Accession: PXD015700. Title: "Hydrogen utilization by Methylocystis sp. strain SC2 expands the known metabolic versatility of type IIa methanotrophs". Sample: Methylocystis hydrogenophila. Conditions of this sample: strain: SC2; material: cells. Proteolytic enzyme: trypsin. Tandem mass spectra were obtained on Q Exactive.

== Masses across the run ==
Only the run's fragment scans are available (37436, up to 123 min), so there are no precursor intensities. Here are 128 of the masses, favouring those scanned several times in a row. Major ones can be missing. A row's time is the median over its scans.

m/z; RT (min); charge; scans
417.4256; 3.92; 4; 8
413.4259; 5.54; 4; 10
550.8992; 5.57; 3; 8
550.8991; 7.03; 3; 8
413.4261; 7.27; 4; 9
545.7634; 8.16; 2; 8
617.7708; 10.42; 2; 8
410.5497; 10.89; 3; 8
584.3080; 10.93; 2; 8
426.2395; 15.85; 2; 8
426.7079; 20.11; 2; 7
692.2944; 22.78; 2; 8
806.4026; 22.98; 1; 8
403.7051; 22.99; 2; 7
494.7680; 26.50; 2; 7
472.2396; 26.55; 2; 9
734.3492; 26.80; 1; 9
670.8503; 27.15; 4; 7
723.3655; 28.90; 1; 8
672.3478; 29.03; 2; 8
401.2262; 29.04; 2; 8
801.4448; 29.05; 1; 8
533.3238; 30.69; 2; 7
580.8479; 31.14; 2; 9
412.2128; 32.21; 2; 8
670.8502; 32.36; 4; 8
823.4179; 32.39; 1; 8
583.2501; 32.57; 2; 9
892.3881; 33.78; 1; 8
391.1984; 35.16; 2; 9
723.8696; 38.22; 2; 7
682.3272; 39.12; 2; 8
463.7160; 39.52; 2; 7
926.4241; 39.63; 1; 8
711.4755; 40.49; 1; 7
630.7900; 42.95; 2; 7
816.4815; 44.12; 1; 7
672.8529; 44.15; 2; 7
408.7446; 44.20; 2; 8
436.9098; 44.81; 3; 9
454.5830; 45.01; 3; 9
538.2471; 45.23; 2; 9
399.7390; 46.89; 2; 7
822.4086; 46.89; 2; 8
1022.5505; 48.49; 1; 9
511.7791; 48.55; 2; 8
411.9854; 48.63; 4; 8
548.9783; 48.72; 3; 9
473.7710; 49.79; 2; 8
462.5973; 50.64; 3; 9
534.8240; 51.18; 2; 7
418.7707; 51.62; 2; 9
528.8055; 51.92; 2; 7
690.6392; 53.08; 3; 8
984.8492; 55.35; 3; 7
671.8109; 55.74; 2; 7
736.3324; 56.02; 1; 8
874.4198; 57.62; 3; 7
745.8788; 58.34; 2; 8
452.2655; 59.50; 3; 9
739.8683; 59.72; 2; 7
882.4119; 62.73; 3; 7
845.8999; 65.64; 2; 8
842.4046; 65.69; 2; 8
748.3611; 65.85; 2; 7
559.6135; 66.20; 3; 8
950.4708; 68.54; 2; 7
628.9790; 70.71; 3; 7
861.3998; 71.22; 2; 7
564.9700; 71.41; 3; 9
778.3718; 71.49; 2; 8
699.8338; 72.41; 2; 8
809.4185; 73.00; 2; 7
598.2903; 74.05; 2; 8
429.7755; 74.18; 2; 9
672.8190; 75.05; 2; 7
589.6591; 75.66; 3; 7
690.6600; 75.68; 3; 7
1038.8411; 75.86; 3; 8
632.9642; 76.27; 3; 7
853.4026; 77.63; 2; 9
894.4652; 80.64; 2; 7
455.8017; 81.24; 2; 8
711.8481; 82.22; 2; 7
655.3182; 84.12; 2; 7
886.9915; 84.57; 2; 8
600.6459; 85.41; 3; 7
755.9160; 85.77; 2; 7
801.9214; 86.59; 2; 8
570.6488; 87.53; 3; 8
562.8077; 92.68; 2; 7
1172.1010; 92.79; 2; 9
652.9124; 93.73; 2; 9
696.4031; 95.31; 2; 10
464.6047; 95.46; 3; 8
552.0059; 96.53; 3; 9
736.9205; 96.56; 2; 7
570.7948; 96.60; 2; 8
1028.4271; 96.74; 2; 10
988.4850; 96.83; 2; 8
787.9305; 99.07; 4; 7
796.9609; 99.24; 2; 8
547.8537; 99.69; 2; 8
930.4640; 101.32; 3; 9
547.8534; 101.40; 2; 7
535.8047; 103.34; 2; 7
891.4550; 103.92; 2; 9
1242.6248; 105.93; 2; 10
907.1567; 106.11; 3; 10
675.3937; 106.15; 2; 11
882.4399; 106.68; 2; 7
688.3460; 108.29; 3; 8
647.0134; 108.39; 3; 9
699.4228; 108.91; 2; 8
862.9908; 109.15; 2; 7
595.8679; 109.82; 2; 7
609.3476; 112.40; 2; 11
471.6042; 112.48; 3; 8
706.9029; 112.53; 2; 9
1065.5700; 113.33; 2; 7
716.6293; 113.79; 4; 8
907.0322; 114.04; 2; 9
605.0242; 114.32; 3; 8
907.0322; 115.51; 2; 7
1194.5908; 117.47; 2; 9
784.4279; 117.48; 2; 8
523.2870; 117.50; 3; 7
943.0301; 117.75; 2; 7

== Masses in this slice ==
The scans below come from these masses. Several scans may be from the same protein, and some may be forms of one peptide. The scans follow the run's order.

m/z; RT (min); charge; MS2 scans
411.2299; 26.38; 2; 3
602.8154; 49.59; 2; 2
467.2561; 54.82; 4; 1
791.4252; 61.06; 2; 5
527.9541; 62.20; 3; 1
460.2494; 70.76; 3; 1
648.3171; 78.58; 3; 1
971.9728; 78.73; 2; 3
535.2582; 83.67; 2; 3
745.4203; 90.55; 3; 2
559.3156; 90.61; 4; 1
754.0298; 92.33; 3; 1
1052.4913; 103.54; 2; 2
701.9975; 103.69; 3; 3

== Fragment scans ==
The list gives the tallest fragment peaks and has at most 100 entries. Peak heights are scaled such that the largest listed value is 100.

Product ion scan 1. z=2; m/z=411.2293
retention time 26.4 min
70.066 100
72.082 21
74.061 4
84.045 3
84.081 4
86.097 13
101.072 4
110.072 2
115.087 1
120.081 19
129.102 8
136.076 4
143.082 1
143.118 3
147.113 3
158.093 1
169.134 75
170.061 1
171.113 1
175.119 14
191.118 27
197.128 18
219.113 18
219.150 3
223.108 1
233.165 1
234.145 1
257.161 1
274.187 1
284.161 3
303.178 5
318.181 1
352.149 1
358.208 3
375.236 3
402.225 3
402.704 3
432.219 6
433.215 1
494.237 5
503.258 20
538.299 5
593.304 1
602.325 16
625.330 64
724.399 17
Labelled peaks: 175.119 = y1 | 274.187 = y2 | 375.236 = y3 | 538.299 = y4 | 625.330 = y5 | 724.399 = y6 | 197.128 = b2 | 284.161 = b3 | 158.093 = y1-NH3 | 257.161 = y2-NH3 | 358.208 = y3-NH3 | 169.134 = a2 | 402.225 = precursor-H2O++ | 352.149 = internal SYT | 70.066 = P immonium | 72.082 = V immonium | 74.061 = T immonium | 136.076 = Y immonium
Possible identities: {"PVSYTVR": "very high"}

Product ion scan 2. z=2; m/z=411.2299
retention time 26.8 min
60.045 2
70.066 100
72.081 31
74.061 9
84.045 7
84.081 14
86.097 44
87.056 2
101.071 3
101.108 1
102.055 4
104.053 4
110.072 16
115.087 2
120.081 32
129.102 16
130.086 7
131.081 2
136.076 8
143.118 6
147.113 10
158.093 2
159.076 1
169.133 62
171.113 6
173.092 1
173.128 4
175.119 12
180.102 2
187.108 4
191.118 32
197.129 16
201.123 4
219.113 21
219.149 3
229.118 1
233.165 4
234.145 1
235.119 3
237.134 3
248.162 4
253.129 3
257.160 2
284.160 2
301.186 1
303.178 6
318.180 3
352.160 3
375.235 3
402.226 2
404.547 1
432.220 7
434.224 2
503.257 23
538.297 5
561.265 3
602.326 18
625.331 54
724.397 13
The same precursor as scan 1 and at about the same time. Recurring here: scan 1's b2, b3, y1, y3, y4, y5 and y6.
Labelled peaks: 175.119 = y1 | 375.235 = y3 | 538.297 = y4 | 625.331 = y5 | 724.397 = y6 | 197.129 = b2 | 284.160 = b3 | 158.093 = y1-NH3 | 257.160 = y2-NH3 | 169.133 = a2 | 402.226 = precursor-H2O++ | 173.128 = internal TV-CO | 187.108 = internal VS | 201.123 = internal TV | 60.045 = S immonium | 70.066 = P immonium | 72.081 = V immonium | 74.061 = T immonium | 136.076 = Y immonium
Possible identities: {"PVSYTVR": "very high"}

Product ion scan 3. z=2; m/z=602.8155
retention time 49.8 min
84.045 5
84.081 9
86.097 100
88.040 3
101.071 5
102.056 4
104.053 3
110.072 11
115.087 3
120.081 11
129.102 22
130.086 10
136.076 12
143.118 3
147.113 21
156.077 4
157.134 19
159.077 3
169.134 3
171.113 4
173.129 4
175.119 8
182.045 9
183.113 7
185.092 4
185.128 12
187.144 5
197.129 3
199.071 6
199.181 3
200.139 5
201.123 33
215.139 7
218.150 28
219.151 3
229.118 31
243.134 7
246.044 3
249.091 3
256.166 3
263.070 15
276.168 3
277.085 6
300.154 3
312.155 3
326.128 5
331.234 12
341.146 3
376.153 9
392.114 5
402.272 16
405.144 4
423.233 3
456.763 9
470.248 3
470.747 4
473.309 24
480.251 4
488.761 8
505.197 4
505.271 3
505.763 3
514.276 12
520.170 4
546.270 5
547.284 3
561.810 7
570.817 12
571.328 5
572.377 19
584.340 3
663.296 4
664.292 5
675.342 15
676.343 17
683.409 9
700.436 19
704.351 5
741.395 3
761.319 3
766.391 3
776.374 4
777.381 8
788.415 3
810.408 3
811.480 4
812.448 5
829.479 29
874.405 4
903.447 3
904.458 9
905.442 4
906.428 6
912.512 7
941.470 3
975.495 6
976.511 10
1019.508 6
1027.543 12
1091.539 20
Labelled peaks: 147.113 = y1 | 218.150 = y2 | 331.234 = y3 | 402.272 = y4 | 473.309 = y5 | 572.377 = y6 | 700.436 = y7 | 829.479 = y8 | 976.511 = y9 | 488.761 = y9++ | 1091.539 = y10 | 546.270 = y10++ | 229.118 = b2 | 376.153 = b3 | 505.197 = b4 | 874.405 = b8 | 129.102 = y1-H2O | 130.086 = y1-NH3 | 200.139 = y2-H2O | 683.409 = y7-NH3 | 812.448 = y8-NH3 | 912.512 = y9-CH4SO | 456.763 = y9-CH4SO++ | 480.251 = y9-NH3++ | 1027.543 = y10-CH4SO | 514.276 = y10-CH4SO++ | 312.155 = b3-CH4SO | 201.123 = a2 | 570.817 = precursor-CH4SO++ | 143.118 = internal VA-CO | 157.134 = internal AL-CO | 171.113 = internal VA | 185.128 = internal AL | 249.091 = internal M(ox)E-CO | 256.166 = internal AAL | 263.070 = internal DM(ox) | 277.085 = internal M(ox)E | 392.114 = internal DM(ox)E | 405.144 = internal M(ox)EQ | 520.170 = internal DM(ox)EQ | 84.045 = E-H2O immonium | 84.081 = K-NH3 immonium | 86.097 = L/I immonium | 88.040 = D immonium | 101.071 = Q immonium | 102.056 = E immonium | 104.053 = M immonium | 219.151 = y2 isotope
Possible identities: {"IDM(ox)EQVAALAK": "very high"}

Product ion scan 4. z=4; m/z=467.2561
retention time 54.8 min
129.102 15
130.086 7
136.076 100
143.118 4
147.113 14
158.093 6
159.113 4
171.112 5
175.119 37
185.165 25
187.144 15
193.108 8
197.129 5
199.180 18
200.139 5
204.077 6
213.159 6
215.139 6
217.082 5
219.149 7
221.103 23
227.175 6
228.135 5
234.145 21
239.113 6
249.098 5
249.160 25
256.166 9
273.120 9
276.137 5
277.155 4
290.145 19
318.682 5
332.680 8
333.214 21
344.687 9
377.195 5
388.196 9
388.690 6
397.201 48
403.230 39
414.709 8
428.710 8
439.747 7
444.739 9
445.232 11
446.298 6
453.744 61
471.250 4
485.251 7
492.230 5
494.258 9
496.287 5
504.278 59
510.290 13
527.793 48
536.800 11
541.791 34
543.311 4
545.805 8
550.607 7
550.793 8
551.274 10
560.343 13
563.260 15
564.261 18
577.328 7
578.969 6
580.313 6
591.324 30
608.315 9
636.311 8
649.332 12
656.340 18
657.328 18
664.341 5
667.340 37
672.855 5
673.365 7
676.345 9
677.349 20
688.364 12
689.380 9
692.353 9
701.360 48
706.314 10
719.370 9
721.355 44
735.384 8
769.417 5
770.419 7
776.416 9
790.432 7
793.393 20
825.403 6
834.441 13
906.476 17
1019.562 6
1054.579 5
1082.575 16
Labelled peaks: 147.113 = y1 | 234.145 = y2 | 333.214 = y3 | 446.298 = y4 | 560.343 = y5 | 689.380 = y6 | 776.416 = y7 | 551.274 = b4 | 276.137 = b4++ | 332.680 = b5++ | 793.393 = b6 | 397.201 = b6++ | 906.476 = b7 | 453.744 = b7++ | 1019.562 = b8 | 510.290 = b8++ | 545.805 = b9++ | 129.102 = y1-H2O | 130.086 = y1-NH3 | 215.139 = y4-NH3++ | 543.311 = y5-NH3 | 388.196 = b6-H2O++ | 388.690 = b6-NH3++ | 444.739 = b7-H2O++ | 445.232 = b7-NH3++ | 536.800 = b9-H2O++ | 580.313 = b10-H2O++
Possible identities: {"QRHEIELIASENIVSK": "very high"}

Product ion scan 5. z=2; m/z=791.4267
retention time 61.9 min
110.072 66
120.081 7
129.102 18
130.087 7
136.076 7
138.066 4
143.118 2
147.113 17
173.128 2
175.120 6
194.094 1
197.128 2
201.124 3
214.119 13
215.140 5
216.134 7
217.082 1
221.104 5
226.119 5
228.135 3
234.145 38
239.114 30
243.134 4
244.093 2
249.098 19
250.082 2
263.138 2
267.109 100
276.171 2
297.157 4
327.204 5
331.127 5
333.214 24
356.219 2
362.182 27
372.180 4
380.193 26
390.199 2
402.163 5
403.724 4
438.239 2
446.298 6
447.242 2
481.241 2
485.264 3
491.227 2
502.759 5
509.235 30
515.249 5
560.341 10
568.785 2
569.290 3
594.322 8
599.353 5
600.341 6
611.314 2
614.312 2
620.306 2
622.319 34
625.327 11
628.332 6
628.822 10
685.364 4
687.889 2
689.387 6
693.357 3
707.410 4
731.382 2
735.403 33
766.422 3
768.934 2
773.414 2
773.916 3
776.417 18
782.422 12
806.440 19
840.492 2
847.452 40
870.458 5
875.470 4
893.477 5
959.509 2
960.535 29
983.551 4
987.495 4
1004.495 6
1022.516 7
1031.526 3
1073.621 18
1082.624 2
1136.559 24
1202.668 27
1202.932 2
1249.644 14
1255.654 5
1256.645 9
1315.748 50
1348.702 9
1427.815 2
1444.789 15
Compared with scan 4, this peptide measures about 284.16 Da lighter. Recurring here: that scan's y1, y2, y3, y4, y5, y6 and y7. Moved by the same mass, divided by the ion's charge: that scan's b6 to 509.235 (b4 here), b7 to 622.319 (b5 here), b8 to 735.403 (b6 here), b9++ to 403.724 (b7++ here).
Labelled peaks: 147.113 = y1 | 234.145 = y2 | 333.214 = y3 | 446.298 = y4 | 560.341 = y5 | 689.387 = y6 | 776.417 = y7 | 847.452 = y8 | 960.535 = y9 | 1073.621 = y10 | 1202.668 = y11 | 1315.748 = y12 | 1444.789 = y13 | 267.109 = b2 | 380.193 = b3 | 509.235 = b4 | 622.319 = b5 | 735.403 = b6 | 806.440 = b7 | 403.724 = b7++ | 893.477 = b8 | 447.242 = b8++ | 1022.516 = b9 | 1136.559 = b10 | 568.785 = b10++ | 1249.644 = b11 | 625.327 = b11++ | 1348.702 = b12 | 129.102 = y1-H2O | 130.087 = y1-NH3 | 216.134 = y2-H2O | 249.098 = b2-H2O | 362.182 = b3-H2O | 491.227 = b4-H2O | 875.470 = b8-H2O | 438.239 = b8-H2O++ | 502.759 = b9-H2O++ | 239.114 = a2 | 481.241 = a4 | 594.322 = a5 | 707.410 = a6 | 782.422 = precursor-H2O++ | 215.140 = internal EI-CO | 217.082 = internal SE | 228.135 = internal NI | 243.134 = internal EI | 244.093 = internal EN | 327.204 = internal NIV | 331.127 = internal SEN | 356.219 = internal IEL | 402.163 = internal ASEN | 485.264 = internal EIEL | 110.072 = H immonium
Possible identities: {"HEIELIASENIVSK": "very high"}

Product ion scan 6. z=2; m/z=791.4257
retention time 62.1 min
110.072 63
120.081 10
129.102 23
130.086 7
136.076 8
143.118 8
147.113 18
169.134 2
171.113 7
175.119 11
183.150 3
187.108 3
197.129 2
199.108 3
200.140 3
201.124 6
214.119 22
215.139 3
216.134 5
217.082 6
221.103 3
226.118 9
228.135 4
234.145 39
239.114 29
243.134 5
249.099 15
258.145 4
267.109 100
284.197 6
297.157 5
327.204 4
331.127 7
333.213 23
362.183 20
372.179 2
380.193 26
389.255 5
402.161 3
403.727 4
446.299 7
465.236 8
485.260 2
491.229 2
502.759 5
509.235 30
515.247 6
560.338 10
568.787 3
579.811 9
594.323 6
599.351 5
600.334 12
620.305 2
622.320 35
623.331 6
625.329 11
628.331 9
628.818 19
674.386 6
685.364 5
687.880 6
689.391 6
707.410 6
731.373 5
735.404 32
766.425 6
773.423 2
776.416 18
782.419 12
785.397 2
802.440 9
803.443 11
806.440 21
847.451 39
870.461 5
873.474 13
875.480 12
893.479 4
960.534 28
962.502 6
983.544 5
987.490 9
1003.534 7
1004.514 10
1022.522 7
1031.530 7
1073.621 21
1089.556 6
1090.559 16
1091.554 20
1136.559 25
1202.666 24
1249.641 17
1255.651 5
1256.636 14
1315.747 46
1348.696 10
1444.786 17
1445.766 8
Same precursor as scan 5 and at about the same time. The peaks in common include that scan's y6, y7, y8, y9, y10, y11, y12 and y13.
Labelled peaks: 147.113 = y1 | 234.145 = y2 | 333.213 = y3 | 446.299 = y4 | 560.338 = y5 | 689.391 = y6 | 776.416 = y7 | 847.451 = y8 | 960.534 = y9 | 1073.621 = y10 | 1202.666 = y11 | 1315.747 = y12 | 1444.786 = y13 | 267.109 = b2 | 380.193 = b3 | 509.235 = b4 | 622.320 = b5 | 735.404 = b6 | 806.440 = b7 | 403.727 = b7++ | 893.479 = b8 | 1022.522 = b9 | 1136.559 = b10 | 568.787 = b10++ | 1249.641 = b11 | 625.329 = b11++ | 129.102 = y1-H2O | 130.086 = y1-NH3 | 216.134 = y2-H2O | 249.099 = b2-H2O | 362.183 = b3-H2O | 491.229 = b4-H2O | 1004.514 = b9-H2O | 502.759 = b9-H2O++ | 239.114 = a2 | 594.323 = a5 | 707.410 = a6 | 782.419 = precursor-H2O++ | 187.108 = internal VS | 200.140 = internal NI-CO | 215.139 = internal EI-CO | 217.082 = internal SE | 228.135 = internal NI | 243.134 = internal EI | 327.204 = internal NIV | 331.127 = internal SEN | 372.179 = internal EIE | 402.161 = internal ASEN | 485.260 = internal EIEL | 110.072 = H immonium
Possible identities: {"HEIELIASENIVSK": "very high"}

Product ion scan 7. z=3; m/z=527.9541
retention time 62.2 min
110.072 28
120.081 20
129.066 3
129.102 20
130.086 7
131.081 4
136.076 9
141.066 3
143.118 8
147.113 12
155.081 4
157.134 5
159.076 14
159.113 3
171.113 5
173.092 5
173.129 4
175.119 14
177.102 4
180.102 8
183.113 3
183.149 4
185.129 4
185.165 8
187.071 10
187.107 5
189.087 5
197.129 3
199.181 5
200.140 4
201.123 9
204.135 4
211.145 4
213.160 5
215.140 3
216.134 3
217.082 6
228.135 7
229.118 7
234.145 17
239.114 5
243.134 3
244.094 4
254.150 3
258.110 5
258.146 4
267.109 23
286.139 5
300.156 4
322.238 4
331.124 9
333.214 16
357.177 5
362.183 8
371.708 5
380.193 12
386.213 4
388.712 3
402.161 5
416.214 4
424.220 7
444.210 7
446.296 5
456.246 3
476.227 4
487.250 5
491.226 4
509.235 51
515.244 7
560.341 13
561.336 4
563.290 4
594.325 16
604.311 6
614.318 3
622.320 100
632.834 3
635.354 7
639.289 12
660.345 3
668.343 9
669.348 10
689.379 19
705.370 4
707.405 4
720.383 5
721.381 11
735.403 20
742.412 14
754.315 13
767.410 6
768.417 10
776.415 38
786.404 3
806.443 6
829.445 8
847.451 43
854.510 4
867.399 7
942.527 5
The same neutral mass as scan 5, at another charge and at about the same time. The peaks in common include scan 5's y1, y2, y3, y4, y5, y6, y7 and y8.
Labelled peaks: 147.113 = y1 | 234.145 = y2 | 333.214 = y3 | 446.296 = y4 | 560.341 = y5 | 689.379 = y6 | 776.415 = y7 | 388.712 = y7++ | 847.451 = y8 | 267.109 = b2 | 380.193 = b3 | 509.235 = b4 | 622.320 = b5 | 735.403 = b6 | 806.443 = b7 | 129.102 = y1-H2O | 130.086 = y1-NH3 | 216.134 = y2-H2O | 215.140 = y4-NH3++ | 829.445 = y8-H2O | 942.527 = y9-H2O | 362.183 = b3-H2O | 491.226 = b4-H2O | 604.311 = b5-H2O | 239.114 = a2 | 594.325 = a5 | 707.405 = a6 | 131.081 = internal AS-CO | 141.066 = internal AS-H2O | 157.134 = internal IA-CO | 159.076 = internal AS | 159.113 = internal VS-CO | 185.129 = internal IA | 185.165 = internal IV-CO | 187.107 = internal VS | 189.087 = internal SE-CO | 200.140 = internal NI-CO | 213.160 = internal IV | 217.082 = internal SE | 228.135 = internal NI | 243.134 = internal EI | 244.094 = internal EN | 331.124 = internal SEN | 357.177 = internal ENI | 402.161 = internal ASEN | 444.210 = internal SENI | 456.246 = internal ENIV | 110.072 = H immonium
Possible identities: {"HEIELIASENIVSK": "very high"}

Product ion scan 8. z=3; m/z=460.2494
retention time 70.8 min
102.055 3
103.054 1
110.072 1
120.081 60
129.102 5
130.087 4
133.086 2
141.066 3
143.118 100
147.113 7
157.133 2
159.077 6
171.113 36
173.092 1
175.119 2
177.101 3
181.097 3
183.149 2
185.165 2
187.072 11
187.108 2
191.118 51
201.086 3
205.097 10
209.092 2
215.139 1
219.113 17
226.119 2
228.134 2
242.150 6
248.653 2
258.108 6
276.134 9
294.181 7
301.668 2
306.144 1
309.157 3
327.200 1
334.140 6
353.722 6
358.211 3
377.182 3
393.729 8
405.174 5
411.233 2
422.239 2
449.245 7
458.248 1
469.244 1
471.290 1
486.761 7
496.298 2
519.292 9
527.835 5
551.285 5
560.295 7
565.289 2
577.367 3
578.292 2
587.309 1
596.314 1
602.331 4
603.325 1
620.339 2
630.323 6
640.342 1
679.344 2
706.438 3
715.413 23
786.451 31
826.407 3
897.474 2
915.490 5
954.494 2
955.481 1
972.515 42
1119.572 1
Labelled peaks: 147.113 = y1 | 294.181 = y2 | 422.239 = y3 | 519.292 = y4 | 620.339 = y5 | 171.113 = b2 | 242.150 = b3 | 129.102 = y1-H2O | 130.087 = y1-NH3 | 602.331 = y5-H2O | 301.668 = y5-H2O++ | 715.413 = y6-H2O | 358.211 = y6-H2O++ | 786.451 = y7-H2O | 393.729 = y7-H2O++ | 915.490 = y8-H2O | 458.248 = y8-H2O++ | 972.515 = y9-H2O | 486.761 = y9-H2O++ | 560.295 = y10-H2O++ | 143.118 = a2 | 159.077 = internal GE-CO | 173.092 = internal EA-CO | 177.101 = internal FG-CO | 187.072 = internal GE | 191.118 = internal AF-CO | 201.086 = internal EA | 205.097 = internal FG | 215.139 = internal LT | 219.113 = internal AF | 226.119 = internal PQ | 258.108 = internal GEA | 276.134 = internal QF | 334.140 = internal FGE | 405.174 = internal AFGE | 102.055 = E immonium | 120.081 = F immonium
Possible identities: {"AVAFGEALTPQFK": "very high"}

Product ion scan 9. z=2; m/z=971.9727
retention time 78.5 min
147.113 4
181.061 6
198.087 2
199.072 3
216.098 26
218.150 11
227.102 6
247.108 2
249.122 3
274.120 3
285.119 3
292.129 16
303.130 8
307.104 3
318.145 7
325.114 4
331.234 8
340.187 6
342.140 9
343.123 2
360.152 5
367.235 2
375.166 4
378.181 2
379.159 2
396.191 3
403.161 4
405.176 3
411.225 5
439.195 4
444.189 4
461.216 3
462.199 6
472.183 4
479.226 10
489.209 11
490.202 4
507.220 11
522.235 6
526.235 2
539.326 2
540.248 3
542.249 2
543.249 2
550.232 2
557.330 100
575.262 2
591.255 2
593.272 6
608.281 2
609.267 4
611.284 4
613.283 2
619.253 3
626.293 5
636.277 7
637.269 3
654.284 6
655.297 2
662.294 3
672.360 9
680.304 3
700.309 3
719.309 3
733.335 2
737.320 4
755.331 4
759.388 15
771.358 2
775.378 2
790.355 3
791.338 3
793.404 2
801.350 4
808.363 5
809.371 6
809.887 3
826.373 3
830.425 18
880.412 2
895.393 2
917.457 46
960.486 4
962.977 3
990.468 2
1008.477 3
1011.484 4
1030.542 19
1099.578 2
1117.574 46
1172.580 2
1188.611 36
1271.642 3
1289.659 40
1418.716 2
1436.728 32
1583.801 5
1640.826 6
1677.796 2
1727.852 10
Labelled peaks: 147.113 = y1 | 218.150 = y2 | 331.234 = y3 | 557.330 = y5 | 672.360 = y6 | 759.388 = y7 | 830.425 = y8 | 917.457 = y9 | 1030.542 = y10 | 1117.574 = y11 | 1188.611 = y12 | 1289.659 = y13 | 1436.728 = y14 | 1583.801 = y15 | 1640.826 = y16 | 1727.852 = y17 | 216.098 = b2 | 303.130 = b3 | 360.152 = b4 | 507.220 = b5 | 654.284 = b6 | 755.331 = b7 | 826.373 = b8 | 1271.642 = y13-H2O | 1418.716 = y14-H2O | 198.087 = b2-H2O | 199.072 = b2-NH3 | 285.119 = b3-H2O | 342.140 = b4-H2O | 343.123 = b4-NH3 | 489.209 = b5-H2O | 636.277 = b6-H2O | 737.320 = b7-H2O | 808.363 = b8-H2O | 895.393 = b9-H2O | 1008.477 = b10-H2O | 479.226 = a5 | 626.293 = a6 | 962.977 = precursor-H2O++ | 227.102 = internal PE | 249.122 = internal FT | 274.120 = internal SGF-H2O | 292.129 = internal SGF | 340.187 = internal PEI | 378.181 = internal FFT-H2O | 396.191 = internal FFT | 411.225 = internal PEIA | 439.195 = internal SGFF
Possible identities: {"SQSGFFTASLSASDPEIAK": "very high"}

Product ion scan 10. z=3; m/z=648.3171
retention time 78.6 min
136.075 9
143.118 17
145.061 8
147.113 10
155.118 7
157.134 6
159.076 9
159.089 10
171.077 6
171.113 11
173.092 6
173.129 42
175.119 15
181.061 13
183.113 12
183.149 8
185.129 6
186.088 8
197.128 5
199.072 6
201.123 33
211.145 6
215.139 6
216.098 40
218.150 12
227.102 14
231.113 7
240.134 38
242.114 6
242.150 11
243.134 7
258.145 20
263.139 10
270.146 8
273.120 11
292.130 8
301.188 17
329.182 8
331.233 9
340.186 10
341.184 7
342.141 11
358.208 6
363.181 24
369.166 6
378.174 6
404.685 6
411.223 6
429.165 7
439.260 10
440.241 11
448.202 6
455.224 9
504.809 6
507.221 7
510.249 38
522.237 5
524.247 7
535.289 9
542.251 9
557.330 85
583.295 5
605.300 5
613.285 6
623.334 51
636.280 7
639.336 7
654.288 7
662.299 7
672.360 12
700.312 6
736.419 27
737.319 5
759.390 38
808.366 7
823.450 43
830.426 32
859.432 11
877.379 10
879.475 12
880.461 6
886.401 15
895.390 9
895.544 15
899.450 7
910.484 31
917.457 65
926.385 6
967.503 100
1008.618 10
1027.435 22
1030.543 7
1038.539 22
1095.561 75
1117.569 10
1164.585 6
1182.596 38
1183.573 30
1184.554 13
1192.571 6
Same neutral mass as scan 9, at another charge and at about the same time. The peaks in common include scan 9's y3, y5, y6, y7, y8, y9, y10 and y11.
Labelled peaks: 147.113 = y1 | 218.150 = y2 | 331.233 = y3 | 557.330 = y5 | 672.360 = y6 | 759.390 = y7 | 830.426 = y8 | 917.457 = y9 | 1030.543 = y10 | 1117.569 = y11 | 216.098 = b2 | 507.221 = b5 | 654.288 = b6 | 1184.554 = b12 | 201.123 = y2-NH3 | 899.450 = y9-H2O | 199.072 = b2-NH3 | 342.141 = b4-H2O | 636.280 = b6-H2O | 737.319 = b7-H2O | 808.366 = b8-H2O | 895.390 = b9-H2O | 273.120 = internal QSG | 292.130 = internal SGF | 340.186 = internal PEI | 411.223 = internal PEIA | 429.165 = internal SDPE
Possible identities: {"SQSGFFTASLSASDPEIAK": "very high"}

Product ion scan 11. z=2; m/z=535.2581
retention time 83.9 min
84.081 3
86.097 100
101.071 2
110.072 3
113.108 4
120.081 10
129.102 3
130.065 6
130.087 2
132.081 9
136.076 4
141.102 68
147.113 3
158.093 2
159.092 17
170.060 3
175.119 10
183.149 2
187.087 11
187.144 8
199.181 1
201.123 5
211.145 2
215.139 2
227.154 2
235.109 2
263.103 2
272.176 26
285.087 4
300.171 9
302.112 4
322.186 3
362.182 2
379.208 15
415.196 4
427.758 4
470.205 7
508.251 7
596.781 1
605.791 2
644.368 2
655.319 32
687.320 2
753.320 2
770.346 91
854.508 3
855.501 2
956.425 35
Labelled peaks: 175.119 = y1 | 322.186 = y2 | 379.208 = y3 | 508.251 = y4 | 655.319 = y5 | 770.346 = y6 | 956.425 = y7 | 300.171 = b2 | 415.196 = b3 | 158.093 = y1-NH3 | 362.182 = y3-NH3 | 753.320 = y6-NH3 | 470.205 = y7-NH3++ | 272.176 = a2 | 235.109 = internal DF-CO | 263.103 = internal DF | 302.112 = internal WD | 86.097 = L/I immonium | 120.081 = F immonium | 159.092 = W immonium
Possible identities: {"IWDFEGFR": "very high"}

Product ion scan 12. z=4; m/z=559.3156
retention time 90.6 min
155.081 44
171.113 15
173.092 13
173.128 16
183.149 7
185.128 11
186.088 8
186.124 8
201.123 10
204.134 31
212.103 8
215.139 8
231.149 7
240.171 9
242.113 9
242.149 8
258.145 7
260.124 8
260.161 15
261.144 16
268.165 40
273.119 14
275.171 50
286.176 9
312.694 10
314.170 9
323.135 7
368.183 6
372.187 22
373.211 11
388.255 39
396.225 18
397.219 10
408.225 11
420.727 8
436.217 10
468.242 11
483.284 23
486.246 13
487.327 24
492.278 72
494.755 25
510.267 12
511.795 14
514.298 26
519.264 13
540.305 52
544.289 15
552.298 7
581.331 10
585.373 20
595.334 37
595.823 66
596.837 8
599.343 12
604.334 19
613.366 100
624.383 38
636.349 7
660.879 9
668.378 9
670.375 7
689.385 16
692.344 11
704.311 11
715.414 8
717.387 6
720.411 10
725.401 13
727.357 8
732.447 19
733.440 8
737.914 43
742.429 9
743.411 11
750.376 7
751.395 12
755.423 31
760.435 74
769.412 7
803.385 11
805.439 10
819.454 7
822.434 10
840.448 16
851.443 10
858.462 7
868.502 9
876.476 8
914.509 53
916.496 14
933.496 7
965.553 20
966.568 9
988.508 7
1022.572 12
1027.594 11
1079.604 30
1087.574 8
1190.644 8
Labelled peaks: 204.134 = y2 | 275.171 = y3 | 388.255 = y4 | 487.327 = y5 | 624.383 = y6 | 312.694 = y6++ | 755.423 = y7 | 868.502 = y8 | 965.553 = y9 | 483.284 = y9++ | 1022.572 = y10 | 511.795 = y10++ | 1079.604 = y11 | 540.305 = y11++ | 604.334 = y12++ | 660.879 = y13++ | 689.385 = y14++ | 737.914 = y15++ | 492.278 = y15+++ | 514.298 = b5 | 613.366 = b6 | 760.435 = b7 | 914.509 = b9 | 1027.594 = b10 | 186.124 = y2-H2O | 258.145 = y3-NH3 | 1190.644 = y12-NH3 | 595.823 = y12-NH3++ | 742.429 = b7-H2O | 743.411 = b7-NH3 | 585.373 = a6 | 155.081 = internal PG | 171.113 = internal AV | 185.128 = internal IA | 186.088 = internal QG | 212.103 = internal GGP | 242.149 = internal LQ | 268.165 = internal PGL | 273.119 = internal NSA | 372.187 = internal NSAV | 396.225 = internal PGLQ | 510.267 = internal PGLQGG
Possible identities: {"KINSAVFPGLQGGPLMHVIAGK": "very high"}

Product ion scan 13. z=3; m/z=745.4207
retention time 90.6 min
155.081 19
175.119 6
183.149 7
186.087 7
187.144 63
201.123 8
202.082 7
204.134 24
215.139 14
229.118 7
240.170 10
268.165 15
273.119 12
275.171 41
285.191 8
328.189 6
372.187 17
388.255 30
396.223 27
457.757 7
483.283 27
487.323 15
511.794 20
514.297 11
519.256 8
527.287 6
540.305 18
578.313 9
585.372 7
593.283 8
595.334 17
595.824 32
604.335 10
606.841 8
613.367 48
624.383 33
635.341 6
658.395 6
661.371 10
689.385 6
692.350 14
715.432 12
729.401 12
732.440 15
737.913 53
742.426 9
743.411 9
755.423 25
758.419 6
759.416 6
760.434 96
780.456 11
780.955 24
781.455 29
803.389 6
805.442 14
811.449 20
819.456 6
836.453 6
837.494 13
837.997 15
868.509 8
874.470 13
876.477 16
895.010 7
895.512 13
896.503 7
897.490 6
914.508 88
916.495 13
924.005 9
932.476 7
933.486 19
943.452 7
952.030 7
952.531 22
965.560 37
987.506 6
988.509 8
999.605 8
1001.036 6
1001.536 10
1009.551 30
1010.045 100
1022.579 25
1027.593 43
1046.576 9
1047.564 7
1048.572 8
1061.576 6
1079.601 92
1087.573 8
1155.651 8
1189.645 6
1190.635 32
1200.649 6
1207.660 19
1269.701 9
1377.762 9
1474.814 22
The same neutral mass as scan 12, in a different charge state and at about the same time. Shared peaks include that scan's y9++, y10, y10++, y11, y11++, y12++, y14++ and y15++.
Labelled peaks: 204.134 = y2 | 275.171 = y3 | 388.255 = y4 | 487.323 = y5 | 624.383 = y6 | 755.423 = y7 | 868.509 = y8 | 965.560 = y9 | 483.283 = y9++ | 1022.579 = y10 | 511.794 = y10++ | 1079.601 = y11 | 540.305 = y11++ | 1207.660 = y12 | 604.335 = y12++ | 1377.762 = y14 | 689.385 = y14++ | 1474.814 = y15 | 737.913 = y15++ | 811.449 = y16++ | 896.503 = y18++ | 514.297 = b5 | 613.367 = b6 | 760.434 = b7 | 914.508 = b9 | 457.757 = b9++ | 1027.593 = b10 | 1155.651 = b11 | 606.841 = b12++ | 1269.701 = b13 | 874.470 = b17++ | 924.005 = b18++ | 1190.635 = y12-NH3 | 595.824 = y12-NH3++ | 729.401 = y15-NH3++ | 742.426 = b7-H2O | 743.411 = b7-NH3 | 897.490 = b9-NH3 | 585.372 = a6 | 732.440 = a7 | 155.081 = internal PG | 186.087 = internal QG | 202.082 = internal NS | 268.165 = internal PGL | 273.119 = internal NSA | 372.187 = internal NSAV | 396.223 = internal PGLQ | 578.313 = internal PLMHV
Possible identities: {"KINSAVFPGLQGGPLMHVIAGK": "very high"}

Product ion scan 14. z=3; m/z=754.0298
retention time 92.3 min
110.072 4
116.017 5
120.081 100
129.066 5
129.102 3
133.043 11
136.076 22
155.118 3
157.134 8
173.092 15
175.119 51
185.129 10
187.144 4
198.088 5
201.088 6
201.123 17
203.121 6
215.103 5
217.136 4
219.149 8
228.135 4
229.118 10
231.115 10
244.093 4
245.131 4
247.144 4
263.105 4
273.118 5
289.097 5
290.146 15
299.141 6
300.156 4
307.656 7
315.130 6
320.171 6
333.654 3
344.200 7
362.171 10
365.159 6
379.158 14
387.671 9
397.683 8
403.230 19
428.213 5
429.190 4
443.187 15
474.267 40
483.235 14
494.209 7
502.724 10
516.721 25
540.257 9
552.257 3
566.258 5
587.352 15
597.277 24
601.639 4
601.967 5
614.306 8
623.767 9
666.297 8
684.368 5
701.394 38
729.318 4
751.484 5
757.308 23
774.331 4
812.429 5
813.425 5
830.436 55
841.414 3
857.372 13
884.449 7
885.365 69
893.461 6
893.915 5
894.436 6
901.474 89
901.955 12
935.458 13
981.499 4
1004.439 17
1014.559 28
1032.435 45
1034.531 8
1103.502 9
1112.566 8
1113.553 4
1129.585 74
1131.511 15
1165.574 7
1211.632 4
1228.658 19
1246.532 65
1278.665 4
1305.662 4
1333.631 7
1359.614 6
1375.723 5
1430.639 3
Labelled peaks: 175.119 = y1 | 290.146 = y2 | 403.230 = y3 | 474.267 = y4 | 587.352 = y5 | 701.394 = y6 | 830.436 = y7 | 901.474 = y8 | 1014.559 = y9 | 1129.585 = y10 | 1228.658 = y11 | 1375.723 = y12 | 320.171 = b2 | 483.235 = b3 | 540.257 = b4 | 597.277 = b5 | 299.141 = b5++ | 757.308 = b6 | 379.158 = b6++ | 885.365 = b7 | 443.187 = b7++ | 1032.435 = b8 | 516.721 = b8++ | 1131.511 = b9 | 566.258 = b9++ | 1246.532 = b10 | 623.767 = b10++ | 1359.614 = b11 | 1430.639 = b12 | 893.915 = b15++ | 273.118 = y2-NH3 | 684.368 = y6-NH3 | 812.429 = y7-H2O | 884.449 = y8-NH3 | 1112.566 = y10-NH3 | 1211.632 = y11-NH3 | 729.318 = a6 | 857.372 = a7 | 1004.439 = a8 | 1103.502 = a9 | 157.134 = internal IA-CO | 173.092 = internal AE-CO | 185.129 = internal IA | 201.088 = internal AE | 201.123 = internal DI-CO | 215.103 = internal VD | 219.149 = internal FV-CO | 228.135 = internal NL | 229.118 = internal DI | 244.093 = internal EN | 247.144 = internal FV | 289.097 = internal C(cam)Q | 300.156 = internal DIA | 315.130 = internal AEN | 362.171 = internal FVD | 428.213 = internal IAEN | 120.081 = F immonium | 133.043 = C(cam) immonium | 136.076 = Y immonium
Possible identities: {"RYYGGC(cam)QFVDIAENLAIDR": "very high"}

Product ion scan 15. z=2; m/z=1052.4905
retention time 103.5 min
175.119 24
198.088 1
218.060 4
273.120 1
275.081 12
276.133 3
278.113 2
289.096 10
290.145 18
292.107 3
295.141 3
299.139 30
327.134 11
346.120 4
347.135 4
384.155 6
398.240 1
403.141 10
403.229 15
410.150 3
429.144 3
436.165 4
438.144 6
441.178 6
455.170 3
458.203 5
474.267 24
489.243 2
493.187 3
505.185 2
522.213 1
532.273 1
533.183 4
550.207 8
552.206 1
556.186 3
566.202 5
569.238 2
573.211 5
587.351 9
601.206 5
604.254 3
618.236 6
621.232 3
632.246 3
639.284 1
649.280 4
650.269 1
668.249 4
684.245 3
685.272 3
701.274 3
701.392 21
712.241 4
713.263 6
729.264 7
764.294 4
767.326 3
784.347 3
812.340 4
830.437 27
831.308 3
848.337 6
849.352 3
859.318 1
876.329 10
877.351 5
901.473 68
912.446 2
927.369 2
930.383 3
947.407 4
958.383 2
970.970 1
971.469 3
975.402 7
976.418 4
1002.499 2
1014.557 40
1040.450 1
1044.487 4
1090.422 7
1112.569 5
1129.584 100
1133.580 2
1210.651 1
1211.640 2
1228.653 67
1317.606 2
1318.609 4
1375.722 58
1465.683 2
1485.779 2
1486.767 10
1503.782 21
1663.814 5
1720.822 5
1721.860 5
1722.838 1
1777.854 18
Relative to scan 14, the neutral mass is about 156.10 Da lighter. Shared peaks include that scan's y5, y6, y7, y8, y9, y10, y11 and y12. Shifted by that mass: scan 14's b3 to 327.134 (b2 here), b4 to 384.155 (b3 here), b5 to 441.178 (b4 here), b6 to 601.206 (b5 here), b7 to 729.264 (b6 here).
Labelled peaks: 175.119 = y1 | 290.145 = y2 | 403.229 = y3 | 474.267 = y4 | 587.351 = y5 | 701.392 = y6 | 830.437 = y7 | 901.473 = y8 | 1014.557 = y9 | 1129.584 = y10 | 1228.653 = y11 | 1375.722 = y12 | 1503.782 = y13 | 1663.814 = y14 | 1720.822 = y15 | 1777.854 = y16 | 970.970 = y17++ | 327.134 = b2 | 384.155 = b3 | 441.178 = b4 | 601.206 = b5 | 729.264 = b6 | 876.329 = b7 | 975.402 = b8 | 1090.422 = b9 | 273.120 = y2-NH3 | 1210.651 = y11-H2O | 1485.779 = y13-H2O | 712.241 = b6-NH3 | 958.383 = b8-NH3 | 299.139 = a2 | 573.211 = a5 | 701.274 = a6 | 848.337 = a7 | 947.407 = a8 | 218.060 = internal GC(cam) | 275.081 = internal GGC(cam) | 276.133 = internal QF | 278.113 = internal YGG | 289.096 = internal C(cam)Q | 346.120 = internal GC(cam)Q | 403.141 = internal GGC(cam)Q | 436.165 = internal C(cam)QF | 438.144 = internal YGGC(cam) | 493.187 = internal GC(cam)QF | 971.469 = y17++ isotope
Possible identities: {"YYGGC(cam)QFVDIAENLAIDR": "very high"}

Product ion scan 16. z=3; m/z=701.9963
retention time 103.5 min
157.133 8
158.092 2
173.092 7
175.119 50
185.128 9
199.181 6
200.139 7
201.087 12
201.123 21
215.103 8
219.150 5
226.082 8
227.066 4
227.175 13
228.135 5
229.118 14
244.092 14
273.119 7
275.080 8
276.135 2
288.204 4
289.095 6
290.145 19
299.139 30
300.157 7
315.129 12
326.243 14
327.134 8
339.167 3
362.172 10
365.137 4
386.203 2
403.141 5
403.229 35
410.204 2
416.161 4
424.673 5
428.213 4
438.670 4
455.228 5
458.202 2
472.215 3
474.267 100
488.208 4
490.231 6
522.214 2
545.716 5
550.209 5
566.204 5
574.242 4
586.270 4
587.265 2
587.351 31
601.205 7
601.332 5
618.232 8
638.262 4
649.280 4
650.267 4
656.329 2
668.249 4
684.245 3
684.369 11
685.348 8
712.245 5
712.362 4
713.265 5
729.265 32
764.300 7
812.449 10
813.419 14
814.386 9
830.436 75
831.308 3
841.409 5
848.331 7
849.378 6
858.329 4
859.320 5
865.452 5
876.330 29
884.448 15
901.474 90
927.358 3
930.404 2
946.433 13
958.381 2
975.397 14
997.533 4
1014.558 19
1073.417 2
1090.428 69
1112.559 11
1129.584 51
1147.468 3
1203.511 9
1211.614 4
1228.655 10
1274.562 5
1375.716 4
Same neutral mass as scan 15, at another charge and at about the same time. Shared peaks include that scan's y4, y5, y7, y8, y9, y10, y11 and y12.
Labelled peaks: 175.119 = y1 | 290.145 = y2 | 403.229 = y3 | 474.267 = y4 | 587.351 = y5 | 830.436 = y7 | 901.474 = y8 | 1014.558 = y9 | 1129.584 = y10 | 1228.655 = y11 | 1375.716 = y12 | 327.134 = b2 | 601.205 = b5 | 729.265 = b6 | 876.330 = b7 | 975.397 = b8 | 1090.428 = b9 | 1203.511 = b10 | 158.092 = y1-NH3 | 273.119 = y2-NH3 | 386.203 = y3-NH3 | 684.369 = y6-NH3 | 884.448 = y8-NH3 | 997.533 = y9-NH3 | 1112.559 = y10-NH3 | 712.245 = b6-NH3 | 858.329 = b7-H2O | 958.381 = b8-NH3 | 299.139 = a2 | 157.133 = internal IA-CO | 173.092 = internal AE-CO | 185.128 = internal IA | 200.139 = internal NL-CO | 201.087 = internal AE | 201.123 = internal DI-CO | 215.103 = internal VD | 226.082 = internal EN-H2O | 228.135 = internal NL | 229.118 = internal DI | 244.092 = internal EN | 275.080 = internal GGC(cam) | 276.135 = internal QF | 289.095 = internal C(cam)Q | 300.157 = internal DIA | 315.129 = internal AEN | 362.172 = internal FVD | 403.141 = internal GGC(cam)Q | 428.213 = internal IAEN | 490.231 = internal QFVD
Possible identities: {"YYGGC(cam)QFVDIAENLAIDR": "very high"}

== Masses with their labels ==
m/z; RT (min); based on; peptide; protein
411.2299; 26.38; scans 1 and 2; PVSYTVR; glyA
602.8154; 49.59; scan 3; IDM(ox)EQVAALAK; glyA
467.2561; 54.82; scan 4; QRHEIELIASENIVSK; glyA
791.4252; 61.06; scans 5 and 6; HEIELIASENIVSK; glyA
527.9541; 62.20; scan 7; HEIELIASENIVSK; glyA
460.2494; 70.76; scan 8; AVAFGEALTPQFK; glyA
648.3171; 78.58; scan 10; SQSGFFTASLSASDPEIAK; glyA
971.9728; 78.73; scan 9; SQSGFFTASLSASDPEIAK; glyA
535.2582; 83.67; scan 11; IWDFEGFR; glyA
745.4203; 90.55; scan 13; KINSAVFPGLQGGPLMHVIAGK; glyA
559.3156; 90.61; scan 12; KINSAVFPGLQGGPLMHVIAGK; glyA
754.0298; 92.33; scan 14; RYYGGC(cam)QFVDIAENLAIDR; glyA
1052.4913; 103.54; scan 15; YYGGC(cam)QFVDIAENLAIDR; glyA
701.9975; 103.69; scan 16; YYGGC(cam)QFVDIAENLAIDR; glyA

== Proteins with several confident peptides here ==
- Scans 1, 2, 3, 4, 5, 6, 7, 8, 9, 10, 11, 12, 13, 14, 15 and 16: 10 peptides of Serine hydroxymethyltransferase (glyA, A0A3G8M4P7, Methylocystis rosea). These scans cover residues 2-20, 29-44, 66-84, 145-151, 157-167, 184-191 and 253-287 of its 424 residues.